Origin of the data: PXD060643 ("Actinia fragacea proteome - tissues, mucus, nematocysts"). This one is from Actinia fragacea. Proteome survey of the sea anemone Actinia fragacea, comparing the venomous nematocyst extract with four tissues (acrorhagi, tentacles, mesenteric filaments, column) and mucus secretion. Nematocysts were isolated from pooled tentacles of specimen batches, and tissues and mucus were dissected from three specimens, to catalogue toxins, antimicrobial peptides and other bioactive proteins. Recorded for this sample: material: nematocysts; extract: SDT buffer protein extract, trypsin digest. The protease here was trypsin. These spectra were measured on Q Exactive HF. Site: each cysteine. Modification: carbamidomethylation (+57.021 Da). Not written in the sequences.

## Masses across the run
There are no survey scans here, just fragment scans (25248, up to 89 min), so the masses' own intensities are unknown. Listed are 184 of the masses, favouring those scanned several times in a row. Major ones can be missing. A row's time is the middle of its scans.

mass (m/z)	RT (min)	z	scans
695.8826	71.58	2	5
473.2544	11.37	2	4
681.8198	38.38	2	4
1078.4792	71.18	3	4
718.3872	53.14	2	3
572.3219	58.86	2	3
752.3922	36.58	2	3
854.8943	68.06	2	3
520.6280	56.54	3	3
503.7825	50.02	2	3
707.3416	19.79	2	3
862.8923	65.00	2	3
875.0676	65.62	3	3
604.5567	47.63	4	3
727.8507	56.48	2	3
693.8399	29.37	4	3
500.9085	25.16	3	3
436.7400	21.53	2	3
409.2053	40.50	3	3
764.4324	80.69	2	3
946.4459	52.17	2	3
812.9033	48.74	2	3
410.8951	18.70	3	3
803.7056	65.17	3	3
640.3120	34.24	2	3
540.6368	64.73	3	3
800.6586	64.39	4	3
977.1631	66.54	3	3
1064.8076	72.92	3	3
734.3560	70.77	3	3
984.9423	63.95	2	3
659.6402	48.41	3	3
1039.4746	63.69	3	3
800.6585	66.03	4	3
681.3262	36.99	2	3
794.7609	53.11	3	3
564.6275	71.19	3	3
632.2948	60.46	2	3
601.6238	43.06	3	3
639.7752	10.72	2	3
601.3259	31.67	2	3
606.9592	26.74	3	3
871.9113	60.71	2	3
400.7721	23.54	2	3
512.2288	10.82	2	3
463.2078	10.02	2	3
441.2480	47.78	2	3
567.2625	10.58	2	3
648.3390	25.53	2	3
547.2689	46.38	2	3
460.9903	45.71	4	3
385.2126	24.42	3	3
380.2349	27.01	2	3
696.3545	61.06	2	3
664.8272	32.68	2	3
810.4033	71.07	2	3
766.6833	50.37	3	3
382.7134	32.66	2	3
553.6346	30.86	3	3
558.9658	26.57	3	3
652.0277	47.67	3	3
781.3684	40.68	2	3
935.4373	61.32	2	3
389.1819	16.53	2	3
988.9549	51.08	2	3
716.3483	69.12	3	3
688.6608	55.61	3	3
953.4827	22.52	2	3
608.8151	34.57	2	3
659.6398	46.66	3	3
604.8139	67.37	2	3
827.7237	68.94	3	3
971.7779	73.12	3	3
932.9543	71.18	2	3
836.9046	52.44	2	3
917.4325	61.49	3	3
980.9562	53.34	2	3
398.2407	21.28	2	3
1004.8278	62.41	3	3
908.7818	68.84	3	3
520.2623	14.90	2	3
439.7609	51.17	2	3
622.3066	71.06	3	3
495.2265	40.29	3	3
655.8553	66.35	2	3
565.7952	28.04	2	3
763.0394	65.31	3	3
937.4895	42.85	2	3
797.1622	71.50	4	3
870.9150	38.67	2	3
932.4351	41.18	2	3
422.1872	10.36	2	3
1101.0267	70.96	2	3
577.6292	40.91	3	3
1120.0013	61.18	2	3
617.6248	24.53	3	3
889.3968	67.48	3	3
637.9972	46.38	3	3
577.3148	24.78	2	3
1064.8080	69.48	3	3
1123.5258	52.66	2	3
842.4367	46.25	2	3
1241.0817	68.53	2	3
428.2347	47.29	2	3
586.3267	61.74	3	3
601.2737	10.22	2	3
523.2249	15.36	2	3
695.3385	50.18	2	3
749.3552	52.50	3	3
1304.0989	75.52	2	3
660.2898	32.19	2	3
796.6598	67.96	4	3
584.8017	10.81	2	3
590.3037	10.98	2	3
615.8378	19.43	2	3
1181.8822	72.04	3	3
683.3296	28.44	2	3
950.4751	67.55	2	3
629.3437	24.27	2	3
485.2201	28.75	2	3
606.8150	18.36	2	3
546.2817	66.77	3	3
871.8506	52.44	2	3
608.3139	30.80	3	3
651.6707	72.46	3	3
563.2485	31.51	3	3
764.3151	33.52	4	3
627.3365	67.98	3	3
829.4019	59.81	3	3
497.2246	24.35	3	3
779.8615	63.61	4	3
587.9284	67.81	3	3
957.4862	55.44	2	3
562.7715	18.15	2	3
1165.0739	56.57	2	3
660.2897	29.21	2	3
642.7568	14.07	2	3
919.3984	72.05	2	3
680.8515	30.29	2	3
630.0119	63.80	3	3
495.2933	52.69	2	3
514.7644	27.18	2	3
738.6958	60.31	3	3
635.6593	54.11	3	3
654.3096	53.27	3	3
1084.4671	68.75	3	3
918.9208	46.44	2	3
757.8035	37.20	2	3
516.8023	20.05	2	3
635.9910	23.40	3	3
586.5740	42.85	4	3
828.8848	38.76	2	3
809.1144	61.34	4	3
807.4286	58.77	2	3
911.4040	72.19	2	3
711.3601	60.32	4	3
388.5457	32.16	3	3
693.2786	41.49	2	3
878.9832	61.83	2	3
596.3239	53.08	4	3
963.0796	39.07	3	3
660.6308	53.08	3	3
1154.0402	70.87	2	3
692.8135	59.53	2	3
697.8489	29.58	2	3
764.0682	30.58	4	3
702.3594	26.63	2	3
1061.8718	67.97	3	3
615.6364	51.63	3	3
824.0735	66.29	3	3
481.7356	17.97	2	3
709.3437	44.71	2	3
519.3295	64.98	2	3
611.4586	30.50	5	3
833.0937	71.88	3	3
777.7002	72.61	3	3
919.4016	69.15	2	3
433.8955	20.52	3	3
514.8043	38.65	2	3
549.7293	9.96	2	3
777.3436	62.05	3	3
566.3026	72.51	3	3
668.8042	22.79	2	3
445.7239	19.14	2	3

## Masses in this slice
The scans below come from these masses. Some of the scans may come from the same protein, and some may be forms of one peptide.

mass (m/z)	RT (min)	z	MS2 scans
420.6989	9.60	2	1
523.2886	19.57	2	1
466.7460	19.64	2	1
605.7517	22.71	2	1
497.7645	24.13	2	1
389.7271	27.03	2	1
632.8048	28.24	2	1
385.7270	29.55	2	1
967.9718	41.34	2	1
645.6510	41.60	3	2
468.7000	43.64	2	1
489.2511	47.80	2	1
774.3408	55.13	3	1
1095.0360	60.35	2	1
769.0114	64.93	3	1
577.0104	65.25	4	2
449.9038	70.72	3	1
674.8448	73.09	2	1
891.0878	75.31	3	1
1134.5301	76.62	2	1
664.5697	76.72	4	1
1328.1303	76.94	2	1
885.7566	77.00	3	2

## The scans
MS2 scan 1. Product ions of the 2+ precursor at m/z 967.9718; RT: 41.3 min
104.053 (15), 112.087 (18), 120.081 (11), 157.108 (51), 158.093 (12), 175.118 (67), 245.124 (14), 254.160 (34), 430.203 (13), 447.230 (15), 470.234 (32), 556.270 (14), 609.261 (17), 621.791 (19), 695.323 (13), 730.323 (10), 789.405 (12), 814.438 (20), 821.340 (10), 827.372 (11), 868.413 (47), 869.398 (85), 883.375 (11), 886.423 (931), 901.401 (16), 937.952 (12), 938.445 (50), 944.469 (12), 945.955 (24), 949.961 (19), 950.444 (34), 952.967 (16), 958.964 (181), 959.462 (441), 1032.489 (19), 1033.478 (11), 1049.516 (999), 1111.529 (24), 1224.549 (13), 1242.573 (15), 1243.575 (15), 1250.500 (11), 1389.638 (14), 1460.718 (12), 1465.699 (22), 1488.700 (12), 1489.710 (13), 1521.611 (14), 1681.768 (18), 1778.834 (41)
Labelled peaks: none made
Interpretation: unidentified

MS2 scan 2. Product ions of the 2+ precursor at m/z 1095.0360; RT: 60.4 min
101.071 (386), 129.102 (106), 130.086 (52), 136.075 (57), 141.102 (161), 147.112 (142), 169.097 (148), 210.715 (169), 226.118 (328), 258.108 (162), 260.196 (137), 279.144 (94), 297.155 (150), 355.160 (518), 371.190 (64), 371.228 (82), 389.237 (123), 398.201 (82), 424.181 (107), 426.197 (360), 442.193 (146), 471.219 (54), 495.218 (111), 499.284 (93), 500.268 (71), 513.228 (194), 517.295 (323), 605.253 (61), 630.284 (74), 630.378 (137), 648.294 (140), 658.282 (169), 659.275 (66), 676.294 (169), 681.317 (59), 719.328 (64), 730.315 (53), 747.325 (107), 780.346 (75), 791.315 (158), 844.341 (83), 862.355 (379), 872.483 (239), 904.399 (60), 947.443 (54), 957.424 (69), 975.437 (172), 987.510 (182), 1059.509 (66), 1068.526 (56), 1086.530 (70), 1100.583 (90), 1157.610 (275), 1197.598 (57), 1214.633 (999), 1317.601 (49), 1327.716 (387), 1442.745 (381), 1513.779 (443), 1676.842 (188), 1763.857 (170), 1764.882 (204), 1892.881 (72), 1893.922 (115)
Labelled peaks: 147.112 -> y1 | 260.196 -> y2 | 389.237 -> y3 | 517.295 -> y4 | 630.378 -> y5 | 872.483 -> y7 | 987.510 -> y8 | 1100.583 -> y9 | 1157.610 -> y10 | 1214.633 -> y11 | 1327.716 -> y12 | 1442.745 -> y13 | 1513.779 -> y14 | 1676.842 -> y15 | 1059.509 -> y19²⁺ | 169.097 -> b2 | 297.155 -> b3 | 426.197 -> b4 | 513.228 -> b5 | 676.294 -> b6 | 747.325 -> b7 | 862.355 -> b8 | 975.437 -> b9 | 1317.601 -> b13 | 129.102 -> y1-H2O | 130.086 -> y1-NH3 | 371.228 -> y3-H2O | 499.284 -> y4-H2O | 500.268 -> y4-NH3 | 1197.598 -> y11-NH3 | 279.144 -> b3-H2O | 495.218 -> b5-H2O | 658.282 -> b6-H2O | 844.341 -> b8-H2O | 957.424 -> b9-H2O | 141.102 -> a2 | 398.201 -> a4 | 648.294 -> a6 | 947.443 -> a9 | 1086.530 -> precursor-NH3²⁺ | 226.118 -> PQ internal | 258.108 -> QE internal | 355.160 -> PQE internal | 371.190 -> IQE internal | 442.193 -> PQES internal | 471.219 -> LDNQ internal | 605.253 -> PQESY internal | 101.071 -> imm(Q) | 136.075 -> imm(Y)
Interpretation: APQESYADIGGLDNQIQEIK
Reliability: secure
Competing matches: none close

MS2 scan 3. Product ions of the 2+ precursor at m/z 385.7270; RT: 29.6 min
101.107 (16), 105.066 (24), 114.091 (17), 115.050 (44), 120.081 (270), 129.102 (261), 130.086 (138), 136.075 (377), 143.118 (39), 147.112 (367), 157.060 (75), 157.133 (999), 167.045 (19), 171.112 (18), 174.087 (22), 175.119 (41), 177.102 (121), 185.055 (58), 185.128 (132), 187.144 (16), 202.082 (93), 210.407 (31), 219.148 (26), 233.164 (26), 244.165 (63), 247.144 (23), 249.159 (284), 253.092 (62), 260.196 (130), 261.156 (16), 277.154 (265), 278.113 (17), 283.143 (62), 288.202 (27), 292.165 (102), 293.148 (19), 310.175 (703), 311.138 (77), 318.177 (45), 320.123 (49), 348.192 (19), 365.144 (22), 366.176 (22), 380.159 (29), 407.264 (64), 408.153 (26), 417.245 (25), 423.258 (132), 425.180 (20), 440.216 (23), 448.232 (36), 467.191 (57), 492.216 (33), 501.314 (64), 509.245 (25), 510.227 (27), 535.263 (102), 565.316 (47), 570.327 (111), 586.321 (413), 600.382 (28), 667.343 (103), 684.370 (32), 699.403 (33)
Labelled peaks: none made
Interpretation: no peptide assigned

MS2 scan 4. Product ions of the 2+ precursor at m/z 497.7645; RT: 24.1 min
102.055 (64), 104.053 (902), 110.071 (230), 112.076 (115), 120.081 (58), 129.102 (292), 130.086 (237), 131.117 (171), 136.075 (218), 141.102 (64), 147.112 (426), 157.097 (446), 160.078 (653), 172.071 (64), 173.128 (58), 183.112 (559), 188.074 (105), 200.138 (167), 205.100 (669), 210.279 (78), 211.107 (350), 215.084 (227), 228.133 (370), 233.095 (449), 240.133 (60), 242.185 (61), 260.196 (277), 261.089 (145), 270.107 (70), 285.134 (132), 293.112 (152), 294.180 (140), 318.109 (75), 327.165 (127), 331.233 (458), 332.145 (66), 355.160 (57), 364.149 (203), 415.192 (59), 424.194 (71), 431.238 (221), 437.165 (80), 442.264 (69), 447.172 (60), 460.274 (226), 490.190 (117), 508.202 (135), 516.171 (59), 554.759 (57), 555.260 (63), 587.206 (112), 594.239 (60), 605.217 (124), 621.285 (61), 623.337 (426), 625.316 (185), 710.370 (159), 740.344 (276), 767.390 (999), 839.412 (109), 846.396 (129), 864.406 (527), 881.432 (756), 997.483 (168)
Labelled peaks: 147.112 -> y1 | 260.196 -> y2 | 331.233 -> y3 | 460.274 -> y4 | 623.337 -> y5 | 710.370 -> y6 | 767.390 -> y7 | 881.432 -> y8 | 228.133 -> b2 | 129.102 -> y1-H2O | 130.086 -> y1-NH3 | 242.185 -> y2-H2O | 442.264 -> y4-H2O | 864.406 -> y8-NH3 | 211.107 -> b2-NH3 | 355.160 -> b4-NH3 | 200.138 -> a2 | 172.071 -> NG internal | 293.112 -> YE internal | 364.149 -> YEA internal | 437.165 -> GSYE internal | 102.055 -> imm(E) | 136.075 -> imm(Y)
Interpretation: LNGSYEALK
Reliability: secure
Competing matches: none close

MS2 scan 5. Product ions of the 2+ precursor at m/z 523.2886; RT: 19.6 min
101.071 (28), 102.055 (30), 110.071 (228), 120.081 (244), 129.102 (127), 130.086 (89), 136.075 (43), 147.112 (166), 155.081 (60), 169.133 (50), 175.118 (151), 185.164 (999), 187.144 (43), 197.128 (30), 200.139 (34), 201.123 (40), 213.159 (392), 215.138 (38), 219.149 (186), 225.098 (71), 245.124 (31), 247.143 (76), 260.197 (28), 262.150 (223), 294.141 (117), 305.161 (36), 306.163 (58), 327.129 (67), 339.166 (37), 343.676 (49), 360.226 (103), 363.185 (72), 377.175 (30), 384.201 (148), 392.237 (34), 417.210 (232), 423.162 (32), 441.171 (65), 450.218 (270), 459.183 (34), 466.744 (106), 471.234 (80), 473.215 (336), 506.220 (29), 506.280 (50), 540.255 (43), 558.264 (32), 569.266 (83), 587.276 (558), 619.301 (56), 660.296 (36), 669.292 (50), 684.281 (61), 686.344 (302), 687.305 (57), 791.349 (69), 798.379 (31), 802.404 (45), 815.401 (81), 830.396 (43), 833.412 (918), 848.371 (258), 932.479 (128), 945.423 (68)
Labelled peaks: 147.112 -> y1 | 363.185 -> y3 | 450.218 -> y4 | 587.276 -> y5 | 294.141 -> y5²⁺ | 686.344 -> y6 | 343.676 -> y6²⁺ | 833.412 -> y7 | 417.210 -> y7²⁺ | 932.479 -> y8 | 466.744 -> y8²⁺ | 213.159 -> b2 | 360.226 -> b3 | 129.102 -> y1-H2O | 130.086 -> y1-NH3 | 569.266 -> y5-H2O | 815.401 -> y7-H2O | 185.164 -> a2 | 219.149 -> VF-CO internal | 225.098 -> HS internal | 247.143 -> VF internal | 384.201 -> FVH internal | 441.171 -> HSSE internal | 471.234 -> FVHS internal | 102.055 -> imm(E) | 110.071 -> imm(H) | 120.081 -> imm(F)
Interpretation: LVFVHSSEK
Reliability: secure
Competing matches: none close

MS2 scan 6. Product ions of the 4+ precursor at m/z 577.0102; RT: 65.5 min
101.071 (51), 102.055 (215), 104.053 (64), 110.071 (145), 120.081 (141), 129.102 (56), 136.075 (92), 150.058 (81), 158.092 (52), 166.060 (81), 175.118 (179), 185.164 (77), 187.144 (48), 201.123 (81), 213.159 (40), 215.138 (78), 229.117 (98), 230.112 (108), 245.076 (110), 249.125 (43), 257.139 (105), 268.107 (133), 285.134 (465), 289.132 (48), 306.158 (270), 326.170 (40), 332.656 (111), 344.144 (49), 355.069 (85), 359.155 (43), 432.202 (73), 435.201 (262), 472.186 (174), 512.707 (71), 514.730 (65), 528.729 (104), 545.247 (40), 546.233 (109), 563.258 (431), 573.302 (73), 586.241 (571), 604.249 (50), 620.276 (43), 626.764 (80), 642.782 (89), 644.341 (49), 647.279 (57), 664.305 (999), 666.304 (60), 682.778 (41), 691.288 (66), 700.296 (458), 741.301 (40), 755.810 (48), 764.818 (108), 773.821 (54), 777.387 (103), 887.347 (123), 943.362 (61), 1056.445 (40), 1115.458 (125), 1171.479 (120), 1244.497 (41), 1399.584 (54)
Labelled peaks: 175.118 -> y1 | 306.158 -> y2 | 435.201 -> y3 | 563.258 -> y4 | 664.305 -> y5 | 332.656 -> y5²⁺ | 777.387 -> y6 | 285.134 -> b2 | 432.202 -> b3 | 604.249 -> b5 | 741.301 -> b6 | 943.362 -> b8 | 472.186 -> b8²⁺ | 1056.445 -> b9 | 528.729 -> b9²⁺ | 1171.479 -> b10 | 586.241 -> b10²⁺ | 642.782 -> b11²⁺ | 1399.584 -> b12 | 700.296 -> b12²⁺ | 764.818 -> b13²⁺ | 158.092 -> y1-NH3 | 289.132 -> y2-NH3 | 545.247 -> y4-H2O | 546.233 -> y4-NH3 | 647.279 -> y5-NH3 | 691.288 -> b12-H2O²⁺ | 755.810 -> b13-H2O²⁺ | 257.139 -> a2 | 187.144 -> IT-CO internal | 201.123 -> DI-CO internal | 215.138 -> IT internal | 229.117 -> DI internal | 230.112 -> TQ internal | 245.076 -> DE internal | 344.144 -> DID internal | 359.155 -> TQE internal | 101.071 -> imm(Q) | 102.055 -> imm(E) | 104.053 -> imm(M) | 110.071 -> imm(H) | 120.081 -> imm(F)
Interpretation: FHFGDHSDIDLDEITQEMR
Reliability: secure
Competing matches: none close

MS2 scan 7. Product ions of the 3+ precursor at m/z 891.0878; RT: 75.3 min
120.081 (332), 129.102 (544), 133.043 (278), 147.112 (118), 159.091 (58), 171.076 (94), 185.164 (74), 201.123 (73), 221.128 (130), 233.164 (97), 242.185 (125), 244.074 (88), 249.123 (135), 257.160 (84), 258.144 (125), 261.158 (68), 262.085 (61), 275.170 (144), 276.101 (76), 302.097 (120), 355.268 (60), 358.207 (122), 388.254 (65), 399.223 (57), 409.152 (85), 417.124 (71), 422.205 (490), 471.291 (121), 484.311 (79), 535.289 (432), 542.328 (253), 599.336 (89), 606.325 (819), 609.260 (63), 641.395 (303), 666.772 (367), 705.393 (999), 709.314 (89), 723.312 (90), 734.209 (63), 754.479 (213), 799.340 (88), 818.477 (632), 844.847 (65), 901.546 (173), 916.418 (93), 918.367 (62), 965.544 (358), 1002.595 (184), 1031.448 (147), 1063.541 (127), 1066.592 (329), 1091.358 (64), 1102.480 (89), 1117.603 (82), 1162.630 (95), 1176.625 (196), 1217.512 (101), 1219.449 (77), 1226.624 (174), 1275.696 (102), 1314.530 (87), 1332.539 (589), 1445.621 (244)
Labelled peaks: 147.112 -> y1 | 275.170 -> y2 | 422.205 -> y3 | 535.289 -> y4 | 606.325 -> y5 | 705.393 -> y6 | 818.477 -> y7 | 965.544 -> y8 | 1066.592 -> y9 | 1226.624 -> y10 | 242.185 -> b2 | 355.268 -> b3 | 484.311 -> b4 | 599.336 -> b5 | 916.418 -> b8 | 1031.448 -> b9 | 1102.480 -> b10 | 1217.512 -> b11 | 609.260 -> b11²⁺ | 1332.539 -> b12 | 666.772 -> b12²⁺ | 1445.621 -> b13 | 723.312 -> b13²⁺ | 129.102 -> y1-H2O | 257.160 -> y2-H2O | 258.144 -> y2-NH3 | 358.207 -> y3-CH4SO | 471.291 -> y4-CH4SO | 542.328 -> y5-CH4SO | 641.395 -> y6-CH4SO | 754.479 -> y7-CH4SO | 901.546 -> y8-CH4SO | 1002.595 -> y9-CH4SO | 1162.630 -> y10-CH4SO | 1314.530 -> b12-H2O | 844.847 -> b15-H2O²⁺ | 221.128 -> TF-CO internal | 233.164 -> FI-CO internal | 244.074 -> CT-H2O internal | 249.123 -> TF internal | 261.158 -> FI internal | 262.085 -> CT internal | 276.101 -> M(ox)Q internal | 302.097 -> DDA internal | 409.152 -> CTF internal | 417.124 -> DDDA internal | 120.081 -> imm(F) | 133.043 -> imm(C(cam))
Interpretation: IKLEDSDDDADDLCTFIVALM(ox)QK
Reliability: secure
Competing matches: none close

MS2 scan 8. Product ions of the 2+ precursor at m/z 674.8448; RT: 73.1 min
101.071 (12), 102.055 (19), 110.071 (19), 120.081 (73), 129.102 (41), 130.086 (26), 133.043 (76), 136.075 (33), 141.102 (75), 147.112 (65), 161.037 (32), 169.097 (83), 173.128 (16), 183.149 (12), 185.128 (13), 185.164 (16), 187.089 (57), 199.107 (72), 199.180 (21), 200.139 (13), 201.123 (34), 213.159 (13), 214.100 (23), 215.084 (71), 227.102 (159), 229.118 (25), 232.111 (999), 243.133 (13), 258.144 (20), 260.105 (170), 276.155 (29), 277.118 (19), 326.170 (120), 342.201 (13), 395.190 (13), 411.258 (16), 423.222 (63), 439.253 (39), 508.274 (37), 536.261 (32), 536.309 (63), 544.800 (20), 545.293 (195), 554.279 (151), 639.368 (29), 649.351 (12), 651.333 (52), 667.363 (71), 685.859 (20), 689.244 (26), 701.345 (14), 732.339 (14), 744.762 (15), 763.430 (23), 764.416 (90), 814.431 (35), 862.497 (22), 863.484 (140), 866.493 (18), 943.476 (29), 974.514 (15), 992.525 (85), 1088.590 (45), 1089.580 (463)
Labelled peaks: 147.112 -> y1 | 276.155 -> y2 | 423.222 -> y3 | 536.309 -> y4 | 651.333 -> y5 | 326.170 -> y5²⁺ | 764.416 -> y6 | 863.484 -> y7 | 992.525 -> y8 | 1089.580 -> y9 | 545.293 -> y9²⁺ | 260.105 -> b2 | 129.102 -> y1-H2O | 130.086 -> y1-NH3 | 258.144 -> y2-H2O | 974.514 -> y8-H2O | 133.043 -> a1 | 232.111 -> a2 | 185.164 -> VL-CO internal | 199.107 -> PE-CO internal | 201.123 -> EV-CO internal | 213.159 -> VL internal | 227.102 -> PE internal | 229.118 -> EV internal | 277.118 -> FQ(deam) internal | 342.201 -> EVL internal | 439.253 -> PEVL internal | 554.279 -> PEVLD internal | 667.363 -> PEVLDI internal | 102.055 -> imm(E) | 120.081 -> imm(F)
Interpretation: CVPEVLDIFQ(deam)K
Reliability: secure
Competing matches: none close

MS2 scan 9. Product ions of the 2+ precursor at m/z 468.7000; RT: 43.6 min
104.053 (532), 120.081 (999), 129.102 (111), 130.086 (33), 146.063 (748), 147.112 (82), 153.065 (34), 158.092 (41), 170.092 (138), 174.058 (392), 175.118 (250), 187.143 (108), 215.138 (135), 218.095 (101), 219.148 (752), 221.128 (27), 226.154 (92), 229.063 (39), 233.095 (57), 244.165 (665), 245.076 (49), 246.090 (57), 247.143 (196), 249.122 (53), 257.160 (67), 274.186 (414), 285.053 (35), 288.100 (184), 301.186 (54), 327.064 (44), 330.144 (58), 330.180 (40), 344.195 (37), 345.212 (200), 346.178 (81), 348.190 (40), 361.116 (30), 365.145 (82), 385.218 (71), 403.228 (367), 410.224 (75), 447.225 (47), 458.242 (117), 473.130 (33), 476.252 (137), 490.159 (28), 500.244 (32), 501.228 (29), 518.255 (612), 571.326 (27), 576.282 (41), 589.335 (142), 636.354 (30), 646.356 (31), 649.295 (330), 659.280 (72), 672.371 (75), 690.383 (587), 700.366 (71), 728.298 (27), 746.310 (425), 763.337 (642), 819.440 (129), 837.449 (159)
Labelled peaks: 175.118 -> y1 | 274.186 -> y2 | 403.228 -> y3 | 518.255 -> y4 | 649.295 -> y5 | 763.337 -> y6 | 174.058 -> b1 | 288.100 -> b2 | 158.092 -> y1-NH3 | 257.160 -> y2-NH3 | 385.218 -> y3-H2O | 500.244 -> y4-H2O | 501.228 -> y4-NH3 | 746.310 -> y6-NH3 | 146.063 -> a1 | 218.095 -> NM-CO internal | 245.076 -> DE internal | 246.090 -> NM internal | 361.116 -> NMD internal | 490.159 -> NMDE internal | 104.053 -> imm(M)
Interpretation: (ac)-MNMDEVR
Reliability: secure
Competing matches: none close
Likely co-fragmented peptide: VFTIMTPK, charge 2, m/z 468.77; its peaks: 147.112 -> y1 | 244.165 -> y2 | 247.143 -> b2 | 345.212 -> y3 | 348.190 -> b3 | 476.252 -> y4 | 589.335 -> y5 | 690.383 -> y6 | 837.449 -> y7

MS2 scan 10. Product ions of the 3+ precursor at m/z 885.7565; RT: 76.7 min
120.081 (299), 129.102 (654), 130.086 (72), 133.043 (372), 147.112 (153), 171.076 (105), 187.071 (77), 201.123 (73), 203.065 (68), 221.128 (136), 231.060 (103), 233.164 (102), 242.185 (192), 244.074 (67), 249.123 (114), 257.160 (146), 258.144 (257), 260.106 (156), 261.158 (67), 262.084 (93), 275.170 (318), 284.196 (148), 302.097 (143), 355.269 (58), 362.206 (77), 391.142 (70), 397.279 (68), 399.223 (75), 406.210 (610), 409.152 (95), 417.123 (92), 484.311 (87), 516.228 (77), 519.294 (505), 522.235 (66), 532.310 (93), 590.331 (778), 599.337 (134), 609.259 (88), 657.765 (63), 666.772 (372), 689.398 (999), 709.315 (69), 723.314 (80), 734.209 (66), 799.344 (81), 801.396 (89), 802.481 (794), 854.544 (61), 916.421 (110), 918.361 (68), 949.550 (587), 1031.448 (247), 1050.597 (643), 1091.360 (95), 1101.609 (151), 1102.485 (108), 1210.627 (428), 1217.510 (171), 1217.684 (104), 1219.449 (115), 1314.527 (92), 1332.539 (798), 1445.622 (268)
Relative to scan 7, this peptide measures about 15.99 Da lighter. Recurring here: scan 7's b11, b11²⁺, b12, b12²⁺, b13, b13²⁺, y1 and y2. Shifted by that mass: scan 7's y3 to 406.210, y4 to 519.294, y5 to 590.331, y6 to 689.398, y7 to 802.481.
Labelled peaks: 147.112 -> y1 | 275.170 -> y2 | 406.210 -> y3 | 519.294 -> y4 | 590.331 -> y5 | 689.398 -> y6 | 802.481 -> y7 | 949.550 -> y8 | 1050.597 -> y9 | 1210.627 -> y10 | 242.185 -> b2 | 355.269 -> b3 | 484.311 -> b4 | 599.337 -> b5 | 801.396 -> b7 | 916.421 -> b8 | 1031.448 -> b9 | 516.228 -> b9²⁺ | 1102.485 -> b10 | 1217.510 -> b11 | 609.259 -> b11²⁺ | 1332.539 -> b12 | 666.772 -> b12²⁺ | 1445.622 -> b13 | 723.314 -> b13²⁺ | 129.102 -> y1-H2O | 130.086 -> y1-NH3 | 257.160 -> y2-H2O | 258.144 -> y2-NH3 | 1314.527 -> b12-H2O | 657.765 -> b12-H2O²⁺ | 187.071 -> DA internal | 203.065 -> DS internal | 221.128 -> TF-CO internal | 231.060 -> DD internal | 233.164 -> FI-CO internal | 244.074 -> CT-H2O internal | 249.123 -> TF internal | 260.106 -> MQ internal | 261.158 -> FI internal | 262.084 -> CT internal | 284.196 -> IVA internal | 302.097 -> DDA internal | 362.206 -> TFI internal | 391.142 -> CTF-H2O internal | 397.279 -> IVAL internal | 409.152 -> CTF internal | 417.123 -> DDDA internal | 522.235 -> LCTF internal | 120.081 -> imm(F) | 133.043 -> imm(C(cam))
Interpretation: IKLEDSDDDADDLCTFIVALMQK
Reliability: secure
Competing matches: none close

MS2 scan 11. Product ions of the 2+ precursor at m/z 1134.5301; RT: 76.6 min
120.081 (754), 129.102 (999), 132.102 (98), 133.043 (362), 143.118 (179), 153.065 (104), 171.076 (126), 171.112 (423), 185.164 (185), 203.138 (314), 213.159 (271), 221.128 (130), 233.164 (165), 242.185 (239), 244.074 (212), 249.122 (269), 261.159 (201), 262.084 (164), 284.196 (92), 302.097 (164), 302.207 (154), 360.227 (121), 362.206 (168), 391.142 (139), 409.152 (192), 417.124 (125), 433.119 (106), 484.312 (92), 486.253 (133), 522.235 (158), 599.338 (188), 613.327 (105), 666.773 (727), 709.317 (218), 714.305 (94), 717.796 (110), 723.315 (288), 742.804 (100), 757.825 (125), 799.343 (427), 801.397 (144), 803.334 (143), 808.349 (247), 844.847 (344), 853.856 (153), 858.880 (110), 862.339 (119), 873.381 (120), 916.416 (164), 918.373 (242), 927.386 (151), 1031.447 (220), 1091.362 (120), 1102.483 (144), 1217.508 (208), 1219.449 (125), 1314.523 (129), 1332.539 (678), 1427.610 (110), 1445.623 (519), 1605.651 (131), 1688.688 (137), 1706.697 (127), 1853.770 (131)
Against scan 10, this peptide measures about 387.20 Da lighter. Shared peaks include that scan's b8, b9, b10, b11, b12, b12²⁺, b13 and b13²⁺.
Labelled peaks: 132.102 -> y1 | 203.138 -> y2 | 302.207 -> y3 | 242.185 -> b2 | 484.312 -> b4 | 599.338 -> b5 | 801.397 -> b7 | 916.416 -> b8 | 1031.447 -> b9 | 1102.483 -> b10 | 1217.508 -> b11 | 1332.539 -> b12 | 666.773 -> b12²⁺ | 1445.623 -> b13 | 723.315 -> b13²⁺ | 1605.651 -> b14 | 803.334 -> b14²⁺ | 1706.697 -> b15 | 853.856 -> b15²⁺ | 1853.770 -> b16 | 927.386 -> b16²⁺ | 284.196 -> y3-H2O | 1314.523 -> b12-H2O | 1427.610 -> b13-H2O | 714.305 -> b13-H2O²⁺ | 1688.688 -> b15-H2O | 844.847 -> b15-H2O²⁺ | 143.118 -> VA-CO internal | 171.112 -> VA internal | 185.164 -> IV-CO internal | 213.159 -> IV internal | 221.128 -> TF-CO internal | 233.164 -> FI-CO internal | 244.074 -> CT-H2O internal | 249.122 -> TF internal | 261.159 -> FI internal | 262.084 -> CT internal | 302.097 -> DDA internal | 360.227 -> FIV internal | 362.206 -> TFI internal | 391.142 -> CTF-H2O internal | 409.152 -> CTF internal | 417.124 -> DDDA internal | 433.119 -> DSDD internal | 486.253 -> KLED internal | 522.235 -> LCTF internal | 120.081 -> imm(F) | 133.043 -> imm(C(cam))
Interpretation: IKLEDSDDDADDLCTFIVAL
Reliability: secure
Competing matches: none close

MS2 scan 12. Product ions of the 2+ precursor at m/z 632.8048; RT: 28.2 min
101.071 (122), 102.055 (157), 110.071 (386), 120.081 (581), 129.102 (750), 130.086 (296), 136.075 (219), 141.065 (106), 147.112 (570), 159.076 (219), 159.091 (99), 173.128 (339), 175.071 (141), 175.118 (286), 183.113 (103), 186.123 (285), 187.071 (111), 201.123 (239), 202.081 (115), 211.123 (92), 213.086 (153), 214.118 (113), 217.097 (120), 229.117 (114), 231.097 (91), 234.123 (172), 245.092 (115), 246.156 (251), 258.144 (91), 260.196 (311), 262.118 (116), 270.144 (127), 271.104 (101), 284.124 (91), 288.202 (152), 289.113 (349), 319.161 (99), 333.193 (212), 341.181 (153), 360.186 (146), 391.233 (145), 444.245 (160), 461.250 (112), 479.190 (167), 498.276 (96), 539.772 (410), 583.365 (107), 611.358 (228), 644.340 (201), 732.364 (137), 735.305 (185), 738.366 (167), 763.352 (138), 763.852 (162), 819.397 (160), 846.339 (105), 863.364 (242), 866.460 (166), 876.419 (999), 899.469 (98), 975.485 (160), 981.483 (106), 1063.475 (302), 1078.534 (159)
Labelled peaks: 147.112 -> y1 | 260.196 -> y2 | 319.161 -> y5²⁺ | 738.366 -> y6 | 866.460 -> y7 | 981.483 -> y8 | 1078.534 -> y9 | 539.772 -> y9²⁺ | 187.071 -> b2 | 284.124 -> b3 | 129.102 -> y1-H2O | 130.086 -> y1-NH3 | 159.076 -> a2 | 341.181 -> PDK internal | 102.055 -> imm(E) | 120.081 -> imm(F)
Interpretation: GEPDKTFDDLK
Reliability: secure
Competing matches: none close

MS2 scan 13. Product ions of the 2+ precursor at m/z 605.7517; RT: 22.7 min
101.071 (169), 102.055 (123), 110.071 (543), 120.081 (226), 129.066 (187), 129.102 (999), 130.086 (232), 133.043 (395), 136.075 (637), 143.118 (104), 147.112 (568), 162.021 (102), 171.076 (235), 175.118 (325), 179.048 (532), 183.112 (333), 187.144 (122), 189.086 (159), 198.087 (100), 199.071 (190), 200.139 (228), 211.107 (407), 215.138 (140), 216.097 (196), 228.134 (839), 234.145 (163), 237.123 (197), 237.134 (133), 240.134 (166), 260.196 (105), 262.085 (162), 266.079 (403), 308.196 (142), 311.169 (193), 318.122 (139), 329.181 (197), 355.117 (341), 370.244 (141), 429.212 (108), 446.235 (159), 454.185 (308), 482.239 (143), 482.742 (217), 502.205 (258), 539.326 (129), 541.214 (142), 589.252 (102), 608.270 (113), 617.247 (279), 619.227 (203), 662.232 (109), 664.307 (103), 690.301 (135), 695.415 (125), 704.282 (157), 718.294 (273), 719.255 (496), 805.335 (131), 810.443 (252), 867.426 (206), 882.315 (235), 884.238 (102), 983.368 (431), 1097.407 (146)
Labelled peaks: 179.048 -> y1 | 266.079 -> y2 | 502.205 -> y4 | 662.232 -> y5 | 719.255 -> y6 | 882.315 -> y7 | 983.368 -> y8 | 1097.407 -> y9 | 228.134 -> b2 | 329.181 -> b3 | 211.107 -> b2-NH3 | 311.169 -> b3-H2O | 200.139 -> a2 | 355.117 -> GCH internal | 454.185 -> GCHV internal | 110.071 -> imm(H) | 133.043 -> imm(C(cam)) | 136.075 -> imm(Y)
Interpretation: LNTYGCHVSC
Reliability: secure
Competing matches: none close

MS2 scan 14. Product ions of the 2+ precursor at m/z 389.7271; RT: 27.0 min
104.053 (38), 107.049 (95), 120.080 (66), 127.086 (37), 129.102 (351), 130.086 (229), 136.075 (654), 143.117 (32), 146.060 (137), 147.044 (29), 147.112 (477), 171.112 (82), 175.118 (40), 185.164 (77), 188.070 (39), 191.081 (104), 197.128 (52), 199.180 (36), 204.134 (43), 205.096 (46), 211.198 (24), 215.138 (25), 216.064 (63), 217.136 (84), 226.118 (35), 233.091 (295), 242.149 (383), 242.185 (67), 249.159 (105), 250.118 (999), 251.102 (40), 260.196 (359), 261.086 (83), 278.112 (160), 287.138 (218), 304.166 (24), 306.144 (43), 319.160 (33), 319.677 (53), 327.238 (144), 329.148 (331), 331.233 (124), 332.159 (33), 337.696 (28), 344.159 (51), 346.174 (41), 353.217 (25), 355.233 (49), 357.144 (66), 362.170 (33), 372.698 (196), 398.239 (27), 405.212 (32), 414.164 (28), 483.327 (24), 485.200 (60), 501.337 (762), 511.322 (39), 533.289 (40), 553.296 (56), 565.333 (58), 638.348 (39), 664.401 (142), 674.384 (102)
Labelled peaks: 147.112 -> y1 | 260.196 -> y2 | 331.233 -> y3 | 501.337 -> y5 | 664.401 -> y6 | 278.112 -> b2 | 129.102 -> y1-H2O | 130.086 -> y1-NH3 | 242.185 -> y2-H2O | 261.086 -> b2-NH3 | 250.118 -> a2 | 143.117 -> IG-CO internal | 171.112 -> IG internal | 242.149 -> IGA internal | 355.233 -> IGAL internal | 405.212 -> YIGA internal | 136.075 -> imm(Y)
Interpretation: NYIGALK
Reliability: probable
Competing matches: none close

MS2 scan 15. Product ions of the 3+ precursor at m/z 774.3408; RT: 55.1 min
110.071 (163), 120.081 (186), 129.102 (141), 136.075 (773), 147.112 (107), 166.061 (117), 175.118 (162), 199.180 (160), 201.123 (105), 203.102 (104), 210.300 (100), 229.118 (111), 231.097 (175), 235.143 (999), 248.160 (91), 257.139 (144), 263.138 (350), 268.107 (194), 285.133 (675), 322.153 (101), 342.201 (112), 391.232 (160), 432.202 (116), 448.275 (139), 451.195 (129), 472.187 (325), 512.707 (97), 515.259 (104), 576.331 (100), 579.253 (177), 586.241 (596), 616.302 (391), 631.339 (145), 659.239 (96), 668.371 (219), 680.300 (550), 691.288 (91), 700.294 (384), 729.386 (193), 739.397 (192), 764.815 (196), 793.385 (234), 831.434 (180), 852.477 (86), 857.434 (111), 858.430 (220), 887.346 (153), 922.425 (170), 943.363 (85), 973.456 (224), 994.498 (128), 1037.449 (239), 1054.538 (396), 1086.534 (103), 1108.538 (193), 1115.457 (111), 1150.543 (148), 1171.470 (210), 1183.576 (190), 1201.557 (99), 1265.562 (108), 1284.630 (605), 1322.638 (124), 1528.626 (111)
Against scan 6, this peptide measures about 15.99 Da heavier. Shared peaks include scan 6's b3, b8, b8²⁺, b10, b10²⁺, b12²⁺, b13²⁺ and y1. Shifted by that mass: scan 6's y2 to 322.153, y3 to 451.195, y4 to 579.253, y5 to 680.300, y6 to 793.385.
Labelled peaks: 175.118 -> y1 | 322.153 -> y2 | 451.195 -> y3 | 579.253 -> y4 | 680.300 -> y5 | 793.385 -> y6 | 922.425 -> y7 | 1037.449 -> y8 | 1150.543 -> y9 | 1265.562 -> y10 | 285.133 -> b2 | 432.202 -> b3 | 943.363 -> b8 | 472.187 -> b8²⁺ | 1171.470 -> b10 | 586.241 -> b10²⁺ | 700.294 -> b12²⁺ | 1528.626 -> b13 | 764.815 -> b13²⁺ | 515.259 -> y4-CH4SO | 616.302 -> y5-CH4SO | 729.386 -> y6-CH4SO | 858.430 -> y7-CH4SO | 973.456 -> y8-CH4SO | 1086.534 -> y9-CH4SO | 1201.557 -> y10-CH4SO | 691.288 -> b12-H2O²⁺ | 257.139 -> a2 | 342.201 -> IDL internal | 110.071 -> imm(H) | 120.081 -> imm(F)
Interpretation: FHFGDHSDIDLDEITQEM(ox)R
Reliability: secure
Competing matches: none close
Likely co-fragmented peptide: YVTESDLYQSLTK, charge 2, m/z 773.88; its peaks: 147.112 -> y1 | 248.160 -> y2 | 263.138 -> b2 | 448.275 -> y4 | 576.331 -> y5 | 739.397 -> y6 | 852.477 -> y7 | 1054.538 -> y9 | 1183.576 -> y10 | 1284.630 -> y11

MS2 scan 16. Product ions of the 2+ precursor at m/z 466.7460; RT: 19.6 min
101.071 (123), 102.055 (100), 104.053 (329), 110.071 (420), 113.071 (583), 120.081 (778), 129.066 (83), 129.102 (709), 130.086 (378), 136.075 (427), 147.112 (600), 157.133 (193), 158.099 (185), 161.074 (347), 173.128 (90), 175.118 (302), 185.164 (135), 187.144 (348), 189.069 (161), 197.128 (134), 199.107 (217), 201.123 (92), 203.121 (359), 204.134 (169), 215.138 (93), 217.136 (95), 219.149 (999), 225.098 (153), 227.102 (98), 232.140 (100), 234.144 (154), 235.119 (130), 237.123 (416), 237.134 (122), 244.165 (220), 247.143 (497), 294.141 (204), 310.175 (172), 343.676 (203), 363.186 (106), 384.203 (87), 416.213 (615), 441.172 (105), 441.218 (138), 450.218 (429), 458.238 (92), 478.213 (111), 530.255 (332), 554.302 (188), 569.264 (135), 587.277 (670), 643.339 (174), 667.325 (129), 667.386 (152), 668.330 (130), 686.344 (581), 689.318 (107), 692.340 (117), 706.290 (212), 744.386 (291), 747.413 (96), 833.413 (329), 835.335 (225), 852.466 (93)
Against scan 5, the neutral mass is about 113.09 Da lighter. Shared peaks include scan 5's y1, y3, y4, y5, y5²⁺, y6, y6²⁺ and y7. Shifted by that mass: scan 5's b3 to 247.143 (b2 here).
Labelled peaks: 147.112 -> y1 | 363.186 -> y3 | 450.218 -> y4 | 587.277 -> y5 | 294.141 -> y5²⁺ | 686.344 -> y6 | 343.676 -> y6²⁺ | 833.413 -> y7 | 247.143 -> b2 | 129.102 -> y1-H2O | 130.086 -> y1-NH3 | 569.264 -> y5-H2O | 668.330 -> y6-H2O | 219.149 -> a2 | 384.203 -> FVH internal | 441.172 -> HSSE internal | 102.055 -> imm(E) | 110.071 -> imm(H) | 120.081 -> imm(F)
Interpretation: VFVHSSEK
Reliability: secure
Competing matches: none close

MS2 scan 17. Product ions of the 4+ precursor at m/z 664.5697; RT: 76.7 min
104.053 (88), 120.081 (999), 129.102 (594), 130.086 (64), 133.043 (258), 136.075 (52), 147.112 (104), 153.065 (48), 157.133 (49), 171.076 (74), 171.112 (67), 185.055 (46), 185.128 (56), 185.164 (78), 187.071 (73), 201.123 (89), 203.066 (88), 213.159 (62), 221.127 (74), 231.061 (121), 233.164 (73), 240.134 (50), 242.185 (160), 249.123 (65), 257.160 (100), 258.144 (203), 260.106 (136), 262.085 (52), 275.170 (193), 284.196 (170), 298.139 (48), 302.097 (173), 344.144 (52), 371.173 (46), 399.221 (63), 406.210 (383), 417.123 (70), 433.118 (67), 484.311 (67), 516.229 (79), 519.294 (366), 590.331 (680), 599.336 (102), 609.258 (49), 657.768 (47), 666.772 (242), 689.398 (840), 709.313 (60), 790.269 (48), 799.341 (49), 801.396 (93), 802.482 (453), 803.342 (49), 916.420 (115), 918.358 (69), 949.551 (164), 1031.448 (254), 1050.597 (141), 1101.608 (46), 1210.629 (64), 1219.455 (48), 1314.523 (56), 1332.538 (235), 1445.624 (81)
Same neutral mass as scan 10, in a different charge state and at about the same time. Recurring here: that scan's y3, y4, y5, y6, y7, y8, y9 and y10.
Labelled peaks: 147.112 -> y1 | 275.170 -> y2 | 406.210 -> y3 | 519.294 -> y4 | 590.331 -> y5 | 689.398 -> y6 | 802.482 -> y7 | 949.551 -> y8 | 1050.597 -> y9 | 1210.629 -> y10 | 242.185 -> b2 | 484.311 -> b4 | 599.336 -> b5 | 801.396 -> b7 | 916.420 -> b8 | 1031.448 -> b9 | 516.229 -> b9²⁺ | 609.258 -> b11²⁺ | 1332.538 -> b12 | 666.772 -> b12²⁺ | 1445.624 -> b13 | 129.102 -> y1-H2O | 130.086 -> y1-NH3 | 257.160 -> y2-H2O | 258.144 -> y2-NH3 | 1314.523 -> b12-H2O | 657.768 -> b12-H2O²⁺ | 157.133 -> AL-CO internal | 171.112 -> VA internal | 185.055 -> DS-H2O internal | 185.128 -> AL internal | 185.164 -> IV-CO internal | 187.071 -> DA internal | 203.066 -> DS internal | 213.159 -> IV internal | 221.127 -> TF-CO internal | 231.061 -> DD internal | 249.123 -> TF internal | 260.106 -> MQ internal | 262.085 -> CT internal | 284.196 -> IVA internal | 302.097 -> DDA internal | 344.144 -> DDL internal | 417.123 -> DDDA internal | 433.118 -> DSDD internal | 104.053 -> imm(M) | 120.081 -> imm(F) | 133.043 -> imm(C(cam))
Interpretation: IKLEDSDDDADDLCTFIVALMQK
Reliability: secure
Competing matches: none close

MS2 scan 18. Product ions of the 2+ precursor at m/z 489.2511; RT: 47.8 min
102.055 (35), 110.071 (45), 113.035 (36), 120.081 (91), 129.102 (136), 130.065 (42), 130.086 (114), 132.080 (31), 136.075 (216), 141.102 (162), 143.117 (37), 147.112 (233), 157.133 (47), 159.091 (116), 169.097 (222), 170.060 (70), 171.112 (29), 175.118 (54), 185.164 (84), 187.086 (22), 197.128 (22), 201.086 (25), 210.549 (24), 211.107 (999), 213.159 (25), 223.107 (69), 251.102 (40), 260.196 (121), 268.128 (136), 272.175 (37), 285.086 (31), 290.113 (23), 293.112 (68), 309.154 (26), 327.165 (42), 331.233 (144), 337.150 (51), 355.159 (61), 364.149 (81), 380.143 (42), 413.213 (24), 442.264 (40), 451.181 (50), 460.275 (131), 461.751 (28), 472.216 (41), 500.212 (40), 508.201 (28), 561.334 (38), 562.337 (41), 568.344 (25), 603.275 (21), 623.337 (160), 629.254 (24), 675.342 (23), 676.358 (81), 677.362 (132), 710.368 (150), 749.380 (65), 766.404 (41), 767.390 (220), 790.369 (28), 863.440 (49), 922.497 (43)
Against scan 4, this peptide measures about 17.03 Da lighter. Shared peaks include that scan's y1, y2, y3, y4, y5, y6 and y7. Moved by the same mass: scan 4's b2 to 211.107.
Labelled peaks: 147.112 -> y1 | 260.196 -> y2 | 331.233 -> y3 | 460.275 -> y4 | 623.337 -> y5 | 710.368 -> y6 | 767.390 -> y7 | 211.107 -> b2 | 268.128 -> b3 | 355.159 -> b4 | 129.102 -> y1-H2O | 130.086 -> y1-NH3 | 442.264 -> y4-H2O | 749.380 -> y7-H2O | 251.102 -> b3-NH3 | 337.150 -> b4-H2O | 500.212 -> b5-H2O | 629.254 -> b6-H2O | 327.165 -> a4 | 201.086 -> EA internal | 293.112 -> YE internal | 364.149 -> YEA internal | 380.143 -> SYE internal | 451.181 -> SYEA internal | 102.055 -> imm(E) | 136.075 -> imm(Y)
Interpretation: LN(-nh3)GSYEALK
Reliability: favoured
Competing matches: none close

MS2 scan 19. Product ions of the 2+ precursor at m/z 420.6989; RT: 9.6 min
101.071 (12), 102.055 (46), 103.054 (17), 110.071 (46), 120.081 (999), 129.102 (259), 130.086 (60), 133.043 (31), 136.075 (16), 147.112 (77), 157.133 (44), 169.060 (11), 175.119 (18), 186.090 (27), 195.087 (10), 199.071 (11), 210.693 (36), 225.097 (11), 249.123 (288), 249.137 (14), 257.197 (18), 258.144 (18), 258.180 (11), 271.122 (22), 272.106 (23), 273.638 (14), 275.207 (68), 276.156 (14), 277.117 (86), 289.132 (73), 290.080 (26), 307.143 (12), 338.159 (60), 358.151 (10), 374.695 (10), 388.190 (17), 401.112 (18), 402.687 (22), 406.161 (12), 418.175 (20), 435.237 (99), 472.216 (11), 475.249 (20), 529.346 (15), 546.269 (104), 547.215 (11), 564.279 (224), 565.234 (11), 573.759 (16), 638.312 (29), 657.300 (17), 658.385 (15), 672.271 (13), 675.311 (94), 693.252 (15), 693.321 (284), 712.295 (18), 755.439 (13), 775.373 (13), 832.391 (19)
Labelled peaks: 147.112 -> y1 | 276.156 -> y2 | 693.321 -> y6 | 249.123 -> b2 | 129.102 -> y1-H2O | 130.086 -> y1-NH3 | 258.144 -> y2-H2O | 675.311 -> y6-H2O | 338.159 -> y6-H2O²⁺ | 418.175 -> TCGV internal | 102.055 -> imm(E) | 120.081 -> imm(F) | 133.043 -> imm(C(cam))
Interpretation: FTCGVEK
Reliability: uncertain
Competing matches: none close

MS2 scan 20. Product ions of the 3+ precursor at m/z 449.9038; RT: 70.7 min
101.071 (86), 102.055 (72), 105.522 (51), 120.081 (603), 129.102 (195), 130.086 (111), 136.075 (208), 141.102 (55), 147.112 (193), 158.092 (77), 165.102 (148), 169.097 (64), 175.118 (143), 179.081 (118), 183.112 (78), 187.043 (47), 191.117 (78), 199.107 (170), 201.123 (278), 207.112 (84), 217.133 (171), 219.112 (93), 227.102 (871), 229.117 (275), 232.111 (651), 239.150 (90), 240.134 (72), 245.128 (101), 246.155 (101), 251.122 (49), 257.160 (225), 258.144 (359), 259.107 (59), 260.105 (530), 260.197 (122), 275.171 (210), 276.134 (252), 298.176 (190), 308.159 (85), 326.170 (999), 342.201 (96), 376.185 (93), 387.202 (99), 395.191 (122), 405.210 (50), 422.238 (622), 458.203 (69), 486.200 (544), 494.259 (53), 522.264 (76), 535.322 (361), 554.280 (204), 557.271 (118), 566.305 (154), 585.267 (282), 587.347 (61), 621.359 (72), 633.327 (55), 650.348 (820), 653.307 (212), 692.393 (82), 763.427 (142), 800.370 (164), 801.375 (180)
Against scan 8, this peptide measures about 0.99 Da lighter. The peaks in common include scan 8's b2 and y1. Shifted by that mass: scan 8's y2 to 275.171, y3 to 422.238, y4 to 535.322, y5 to 650.348, y6 to 763.427.
Labelled peaks: 147.112 -> y1 | 275.171 -> y2 | 422.238 -> y3 | 535.322 -> y4 | 650.348 -> y5 | 763.427 -> y6 | 260.105 -> b2 | 486.200 -> b4 | 585.267 -> b5 | 129.102 -> y1-H2O | 130.086 -> y1-NH3 | 257.160 -> y2-H2O | 258.144 -> y2-NH3 | 405.210 -> y3-NH3 | 633.327 -> y5-NH3 | 232.111 -> a2 | 458.203 -> a4 | 557.271 -> a5 | 199.107 -> PE-CO internal | 201.123 -> EV-CO internal | 227.102 -> PE internal | 229.117 -> EV internal | 276.134 -> FQ internal | 308.159 -> VPE-H2O internal | 326.170 -> VPE internal | 342.201 -> EVL internal | 376.185 -> DIF internal | 554.280 -> PEVLD internal | 101.071 -> imm(Q) | 102.055 -> imm(E) | 120.081 -> imm(F)
Interpretation: CVPEVLDIFQK
Reliability: secure
Competing matches: none close

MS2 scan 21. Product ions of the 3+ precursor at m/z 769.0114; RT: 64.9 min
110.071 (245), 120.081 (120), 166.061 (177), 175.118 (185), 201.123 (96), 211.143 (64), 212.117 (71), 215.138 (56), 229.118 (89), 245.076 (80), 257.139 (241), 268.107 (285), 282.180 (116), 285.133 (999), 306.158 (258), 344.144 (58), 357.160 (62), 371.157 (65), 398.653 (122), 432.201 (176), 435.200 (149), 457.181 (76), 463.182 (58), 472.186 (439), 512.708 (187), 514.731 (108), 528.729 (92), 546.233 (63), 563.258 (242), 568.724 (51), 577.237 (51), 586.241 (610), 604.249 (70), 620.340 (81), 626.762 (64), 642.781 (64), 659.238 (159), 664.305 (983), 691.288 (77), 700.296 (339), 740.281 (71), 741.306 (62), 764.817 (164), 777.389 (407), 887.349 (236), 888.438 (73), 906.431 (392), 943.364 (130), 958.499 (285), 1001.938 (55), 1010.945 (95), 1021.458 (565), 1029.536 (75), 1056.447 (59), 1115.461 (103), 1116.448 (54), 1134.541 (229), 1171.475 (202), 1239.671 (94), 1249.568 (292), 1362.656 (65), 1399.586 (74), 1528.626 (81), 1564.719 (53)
The same neutral mass as scan 6, at another charge. The peaks in common include scan 6's b12²⁺, b13²⁺, y1, y2, y3, y4, y5 and y6.
Labelled peaks: 175.118 -> y1 | 306.158 -> y2 | 435.200 -> y3 | 563.258 -> y4 | 664.305 -> y5 | 777.389 -> y6 | 906.431 -> y7 | 1021.458 -> y8 | 1134.541 -> y9 | 1249.568 -> y10 | 1362.656 -> y11 | 1564.719 -> y13 | 1010.945 -> y17²⁺ | 285.133 -> b2 | 432.201 -> b3 | 604.249 -> b5 | 741.306 -> b6 | 371.157 -> b6²⁺ | 943.364 -> b8 | 472.186 -> b8²⁺ | 1056.447 -> b9 | 528.729 -> b9²⁺ | 1171.475 -> b10 | 586.241 -> b10²⁺ | 642.781 -> b11²⁺ | 1399.586 -> b12 | 700.296 -> b12²⁺ | 1528.626 -> b13 | 764.817 -> b13²⁺ | 546.233 -> y4-NH3 | 1001.938 -> y17-H2O²⁺ | 463.182 -> b8-H2O²⁺ | 577.237 -> b10-H2O²⁺ | 691.288 -> b12-H2O²⁺ | 257.139 -> a2 | 201.123 -> DI-CO internal | 215.138 -> IT internal | 229.118 -> DI internal | 245.076 -> DE internal | 344.144 -> DID internal | 457.181 -> HFGD internal | 110.071 -> imm(H) | 120.081 -> imm(F)
Interpretation: FHFGDHSDIDLDEITQEMR
Reliability: secure
Competing matches: none close

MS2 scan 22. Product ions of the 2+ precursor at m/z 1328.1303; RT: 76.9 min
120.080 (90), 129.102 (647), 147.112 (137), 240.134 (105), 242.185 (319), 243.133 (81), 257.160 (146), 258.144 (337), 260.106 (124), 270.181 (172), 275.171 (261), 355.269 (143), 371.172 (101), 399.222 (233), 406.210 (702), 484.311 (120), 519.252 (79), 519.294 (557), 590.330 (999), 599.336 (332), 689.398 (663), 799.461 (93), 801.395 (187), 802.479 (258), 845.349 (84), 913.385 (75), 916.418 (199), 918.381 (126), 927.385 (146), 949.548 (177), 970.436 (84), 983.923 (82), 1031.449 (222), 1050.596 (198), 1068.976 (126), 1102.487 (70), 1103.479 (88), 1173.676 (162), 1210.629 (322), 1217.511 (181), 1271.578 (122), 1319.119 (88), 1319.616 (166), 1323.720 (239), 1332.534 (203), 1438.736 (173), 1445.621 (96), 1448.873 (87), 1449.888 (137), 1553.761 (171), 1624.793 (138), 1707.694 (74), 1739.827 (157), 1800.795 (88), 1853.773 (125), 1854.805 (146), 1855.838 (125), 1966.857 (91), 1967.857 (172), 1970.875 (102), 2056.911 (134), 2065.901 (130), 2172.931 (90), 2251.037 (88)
The same neutral mass as scan 10, at another charge and at about the same time. The peaks in common include scan 10's y3, y4, y5, y6, y7, y8, y9 and y10.
Labelled peaks: 147.112 -> y1 | 275.171 -> y2 | 406.210 -> y3 | 519.294 -> y4 | 590.330 -> y5 | 689.398 -> y6 | 802.479 -> y7 | 949.548 -> y8 | 1050.596 -> y9 | 1210.629 -> y10 | 1323.720 -> y11 | 1438.736 -> y12 | 1553.761 -> y13 | 1624.793 -> y14 | 1739.827 -> y15 | 2056.911 -> y18 | 1271.578 -> y22²⁺ | 242.185 -> b2 | 355.269 -> b3 | 484.311 -> b4 | 599.336 -> b5 | 801.395 -> b7 | 916.418 -> b8 | 1031.449 -> b9 | 1102.487 -> b10 | 1217.511 -> b11 | 1332.534 -> b12 | 1445.621 -> b13 | 1853.773 -> b16 | 927.385 -> b16²⁺ | 1966.857 -> b17 | 983.923 -> b17²⁺ | 2065.901 -> b18 | 1068.976 -> b19²⁺ | 129.102 -> y1-H2O | 257.160 -> y2-H2O | 258.144 -> y2-NH3 | 918.381 -> b16-H2O²⁺ | 1319.119 -> precursor-H2O²⁺ | 1319.616 -> precursor-NH3²⁺ | 243.133 -> LE internal | 260.106 -> MQ internal | 120.080 -> imm(F) | 1967.857 -> b17 isotope
Interpretation: IKLEDSDDDADDLCTFIVALMQK
Reliability: secure
Competing matches: none close

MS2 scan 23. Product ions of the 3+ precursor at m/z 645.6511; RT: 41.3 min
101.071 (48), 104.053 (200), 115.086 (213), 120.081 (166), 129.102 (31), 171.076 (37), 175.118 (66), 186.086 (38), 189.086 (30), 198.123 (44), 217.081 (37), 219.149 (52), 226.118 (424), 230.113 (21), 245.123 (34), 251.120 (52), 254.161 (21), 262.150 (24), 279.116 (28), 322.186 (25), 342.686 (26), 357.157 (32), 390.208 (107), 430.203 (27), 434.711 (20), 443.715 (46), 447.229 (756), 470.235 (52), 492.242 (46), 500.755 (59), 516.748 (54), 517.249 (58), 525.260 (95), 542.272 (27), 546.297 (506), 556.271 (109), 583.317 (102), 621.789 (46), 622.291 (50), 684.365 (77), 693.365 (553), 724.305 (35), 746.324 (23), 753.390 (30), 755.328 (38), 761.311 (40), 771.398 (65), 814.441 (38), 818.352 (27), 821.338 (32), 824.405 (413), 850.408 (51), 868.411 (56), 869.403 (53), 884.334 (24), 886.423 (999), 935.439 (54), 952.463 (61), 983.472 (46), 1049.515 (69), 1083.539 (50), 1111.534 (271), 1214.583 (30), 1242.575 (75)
Labelled peaks: none made
Interpretation: unidentified

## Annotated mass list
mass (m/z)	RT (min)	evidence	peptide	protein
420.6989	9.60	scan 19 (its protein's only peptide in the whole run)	FTCGVEK (uncertain)	ATP-dependent DNA helicase PIF1 (A0A6P8HIU7), if the peptide is right (rests on one peptide)
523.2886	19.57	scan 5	LVFVHSSEK	Calpain-B-like isoform X1 (A0A6P8HTG6)
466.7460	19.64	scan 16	VFVHSSEK	Calpain-B-like isoform X1 (A0A6P8HTG6)
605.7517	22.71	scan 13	LNTYGCHVSC	lysozyme (A0A6P8HMR8)
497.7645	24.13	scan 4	LNGSYEALK	Calpain-B-like isoform X1 (A0A6P8HTG6)
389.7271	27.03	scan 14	NYIGALK	Calpain-B-like isoform X1 (A0A6P8HTG6)
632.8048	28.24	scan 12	GEPDKTFDDLK	Actin-depolymerizing factor 3-like (A0A6P8HLX2)
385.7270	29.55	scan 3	unknown	-
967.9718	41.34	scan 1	unknown	-
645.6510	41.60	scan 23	unknown	-
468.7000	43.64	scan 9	(ac)-MNMDEVR	Calpain-B-like isoform X1 (A0A6P8HTG6)
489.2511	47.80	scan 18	LN(-nh3)GSYEALK (uncertain)	Calpain-B-like isoform X1 (A0A6P8HTG6), if the peptide is right
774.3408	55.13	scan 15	FHFGDHSDIDLDEITQEM(ox)R	Actin-depolymerizing factor 3-like (A0A6P8HLX2)
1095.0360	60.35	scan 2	APQESYADIGGLDNQIQEIK	26S proteasome regulatory subunit 4 (A0A6P8ID21)
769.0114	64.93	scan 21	FHFGDHSDIDLDEITQEMR	Actin-depolymerizing factor 3-like (A0A6P8HLX2)
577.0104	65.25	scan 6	FHFGDHSDIDLDEITQEMR	Actin-depolymerizing factor 3-like (A0A6P8HLX2)
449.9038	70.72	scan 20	CVPEVLDIFQK	Actin-depolymerizing factor 3-like (A0A6P8HLX2)
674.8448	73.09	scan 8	CVPEVLDIFQ(deam)K	Actin-depolymerizing factor 3-like (A0A6P8HLX2)
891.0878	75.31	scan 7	IKLEDSDDDADDLCTFIVALM(ox)QK	Calpain-B-like isoform X1 (A0A6P8HTG6)
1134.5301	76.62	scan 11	IKLEDSDDDADDLCTFIVAL	Calpain-B-like isoform X1 (A0A6P8HTG6)
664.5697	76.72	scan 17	IKLEDSDDDADDLCTFIVALMQK	Calpain-B-like isoform X1 (A0A6P8HTG6)
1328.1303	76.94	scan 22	IKLEDSDDDADDLCTFIVALMQK	Calpain-B-like isoform X1 (A0A6P8HTG6)
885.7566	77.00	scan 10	IKLEDSDDDADDLCTFIVALMQK	Calpain-B-like isoform X1 (A0A6P8HTG6)

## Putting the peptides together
- Scans 4, 5, 7, 9, 10, 11, 14, 16, 17 and 22: 7 peptides of Calpain-B-like isoform X1 (LOC116292719, A0A6P8HTG6, Actinia tenebrosa). These scans cover residues 1-7, 103-109, 134-142, 157-165 and 363-385 of its 671 residues. Scan 18 may belong here too.
- Scans 6, 8, 12, 15, 20 and 21: 3 peptides of Actin-depolymerizing factor 3-like (LOC116290673, A0A6P8HLX2, Actinia tenebrosa). These scans cover residues 8-18, 45-55 and 122-140 of its 144 residues.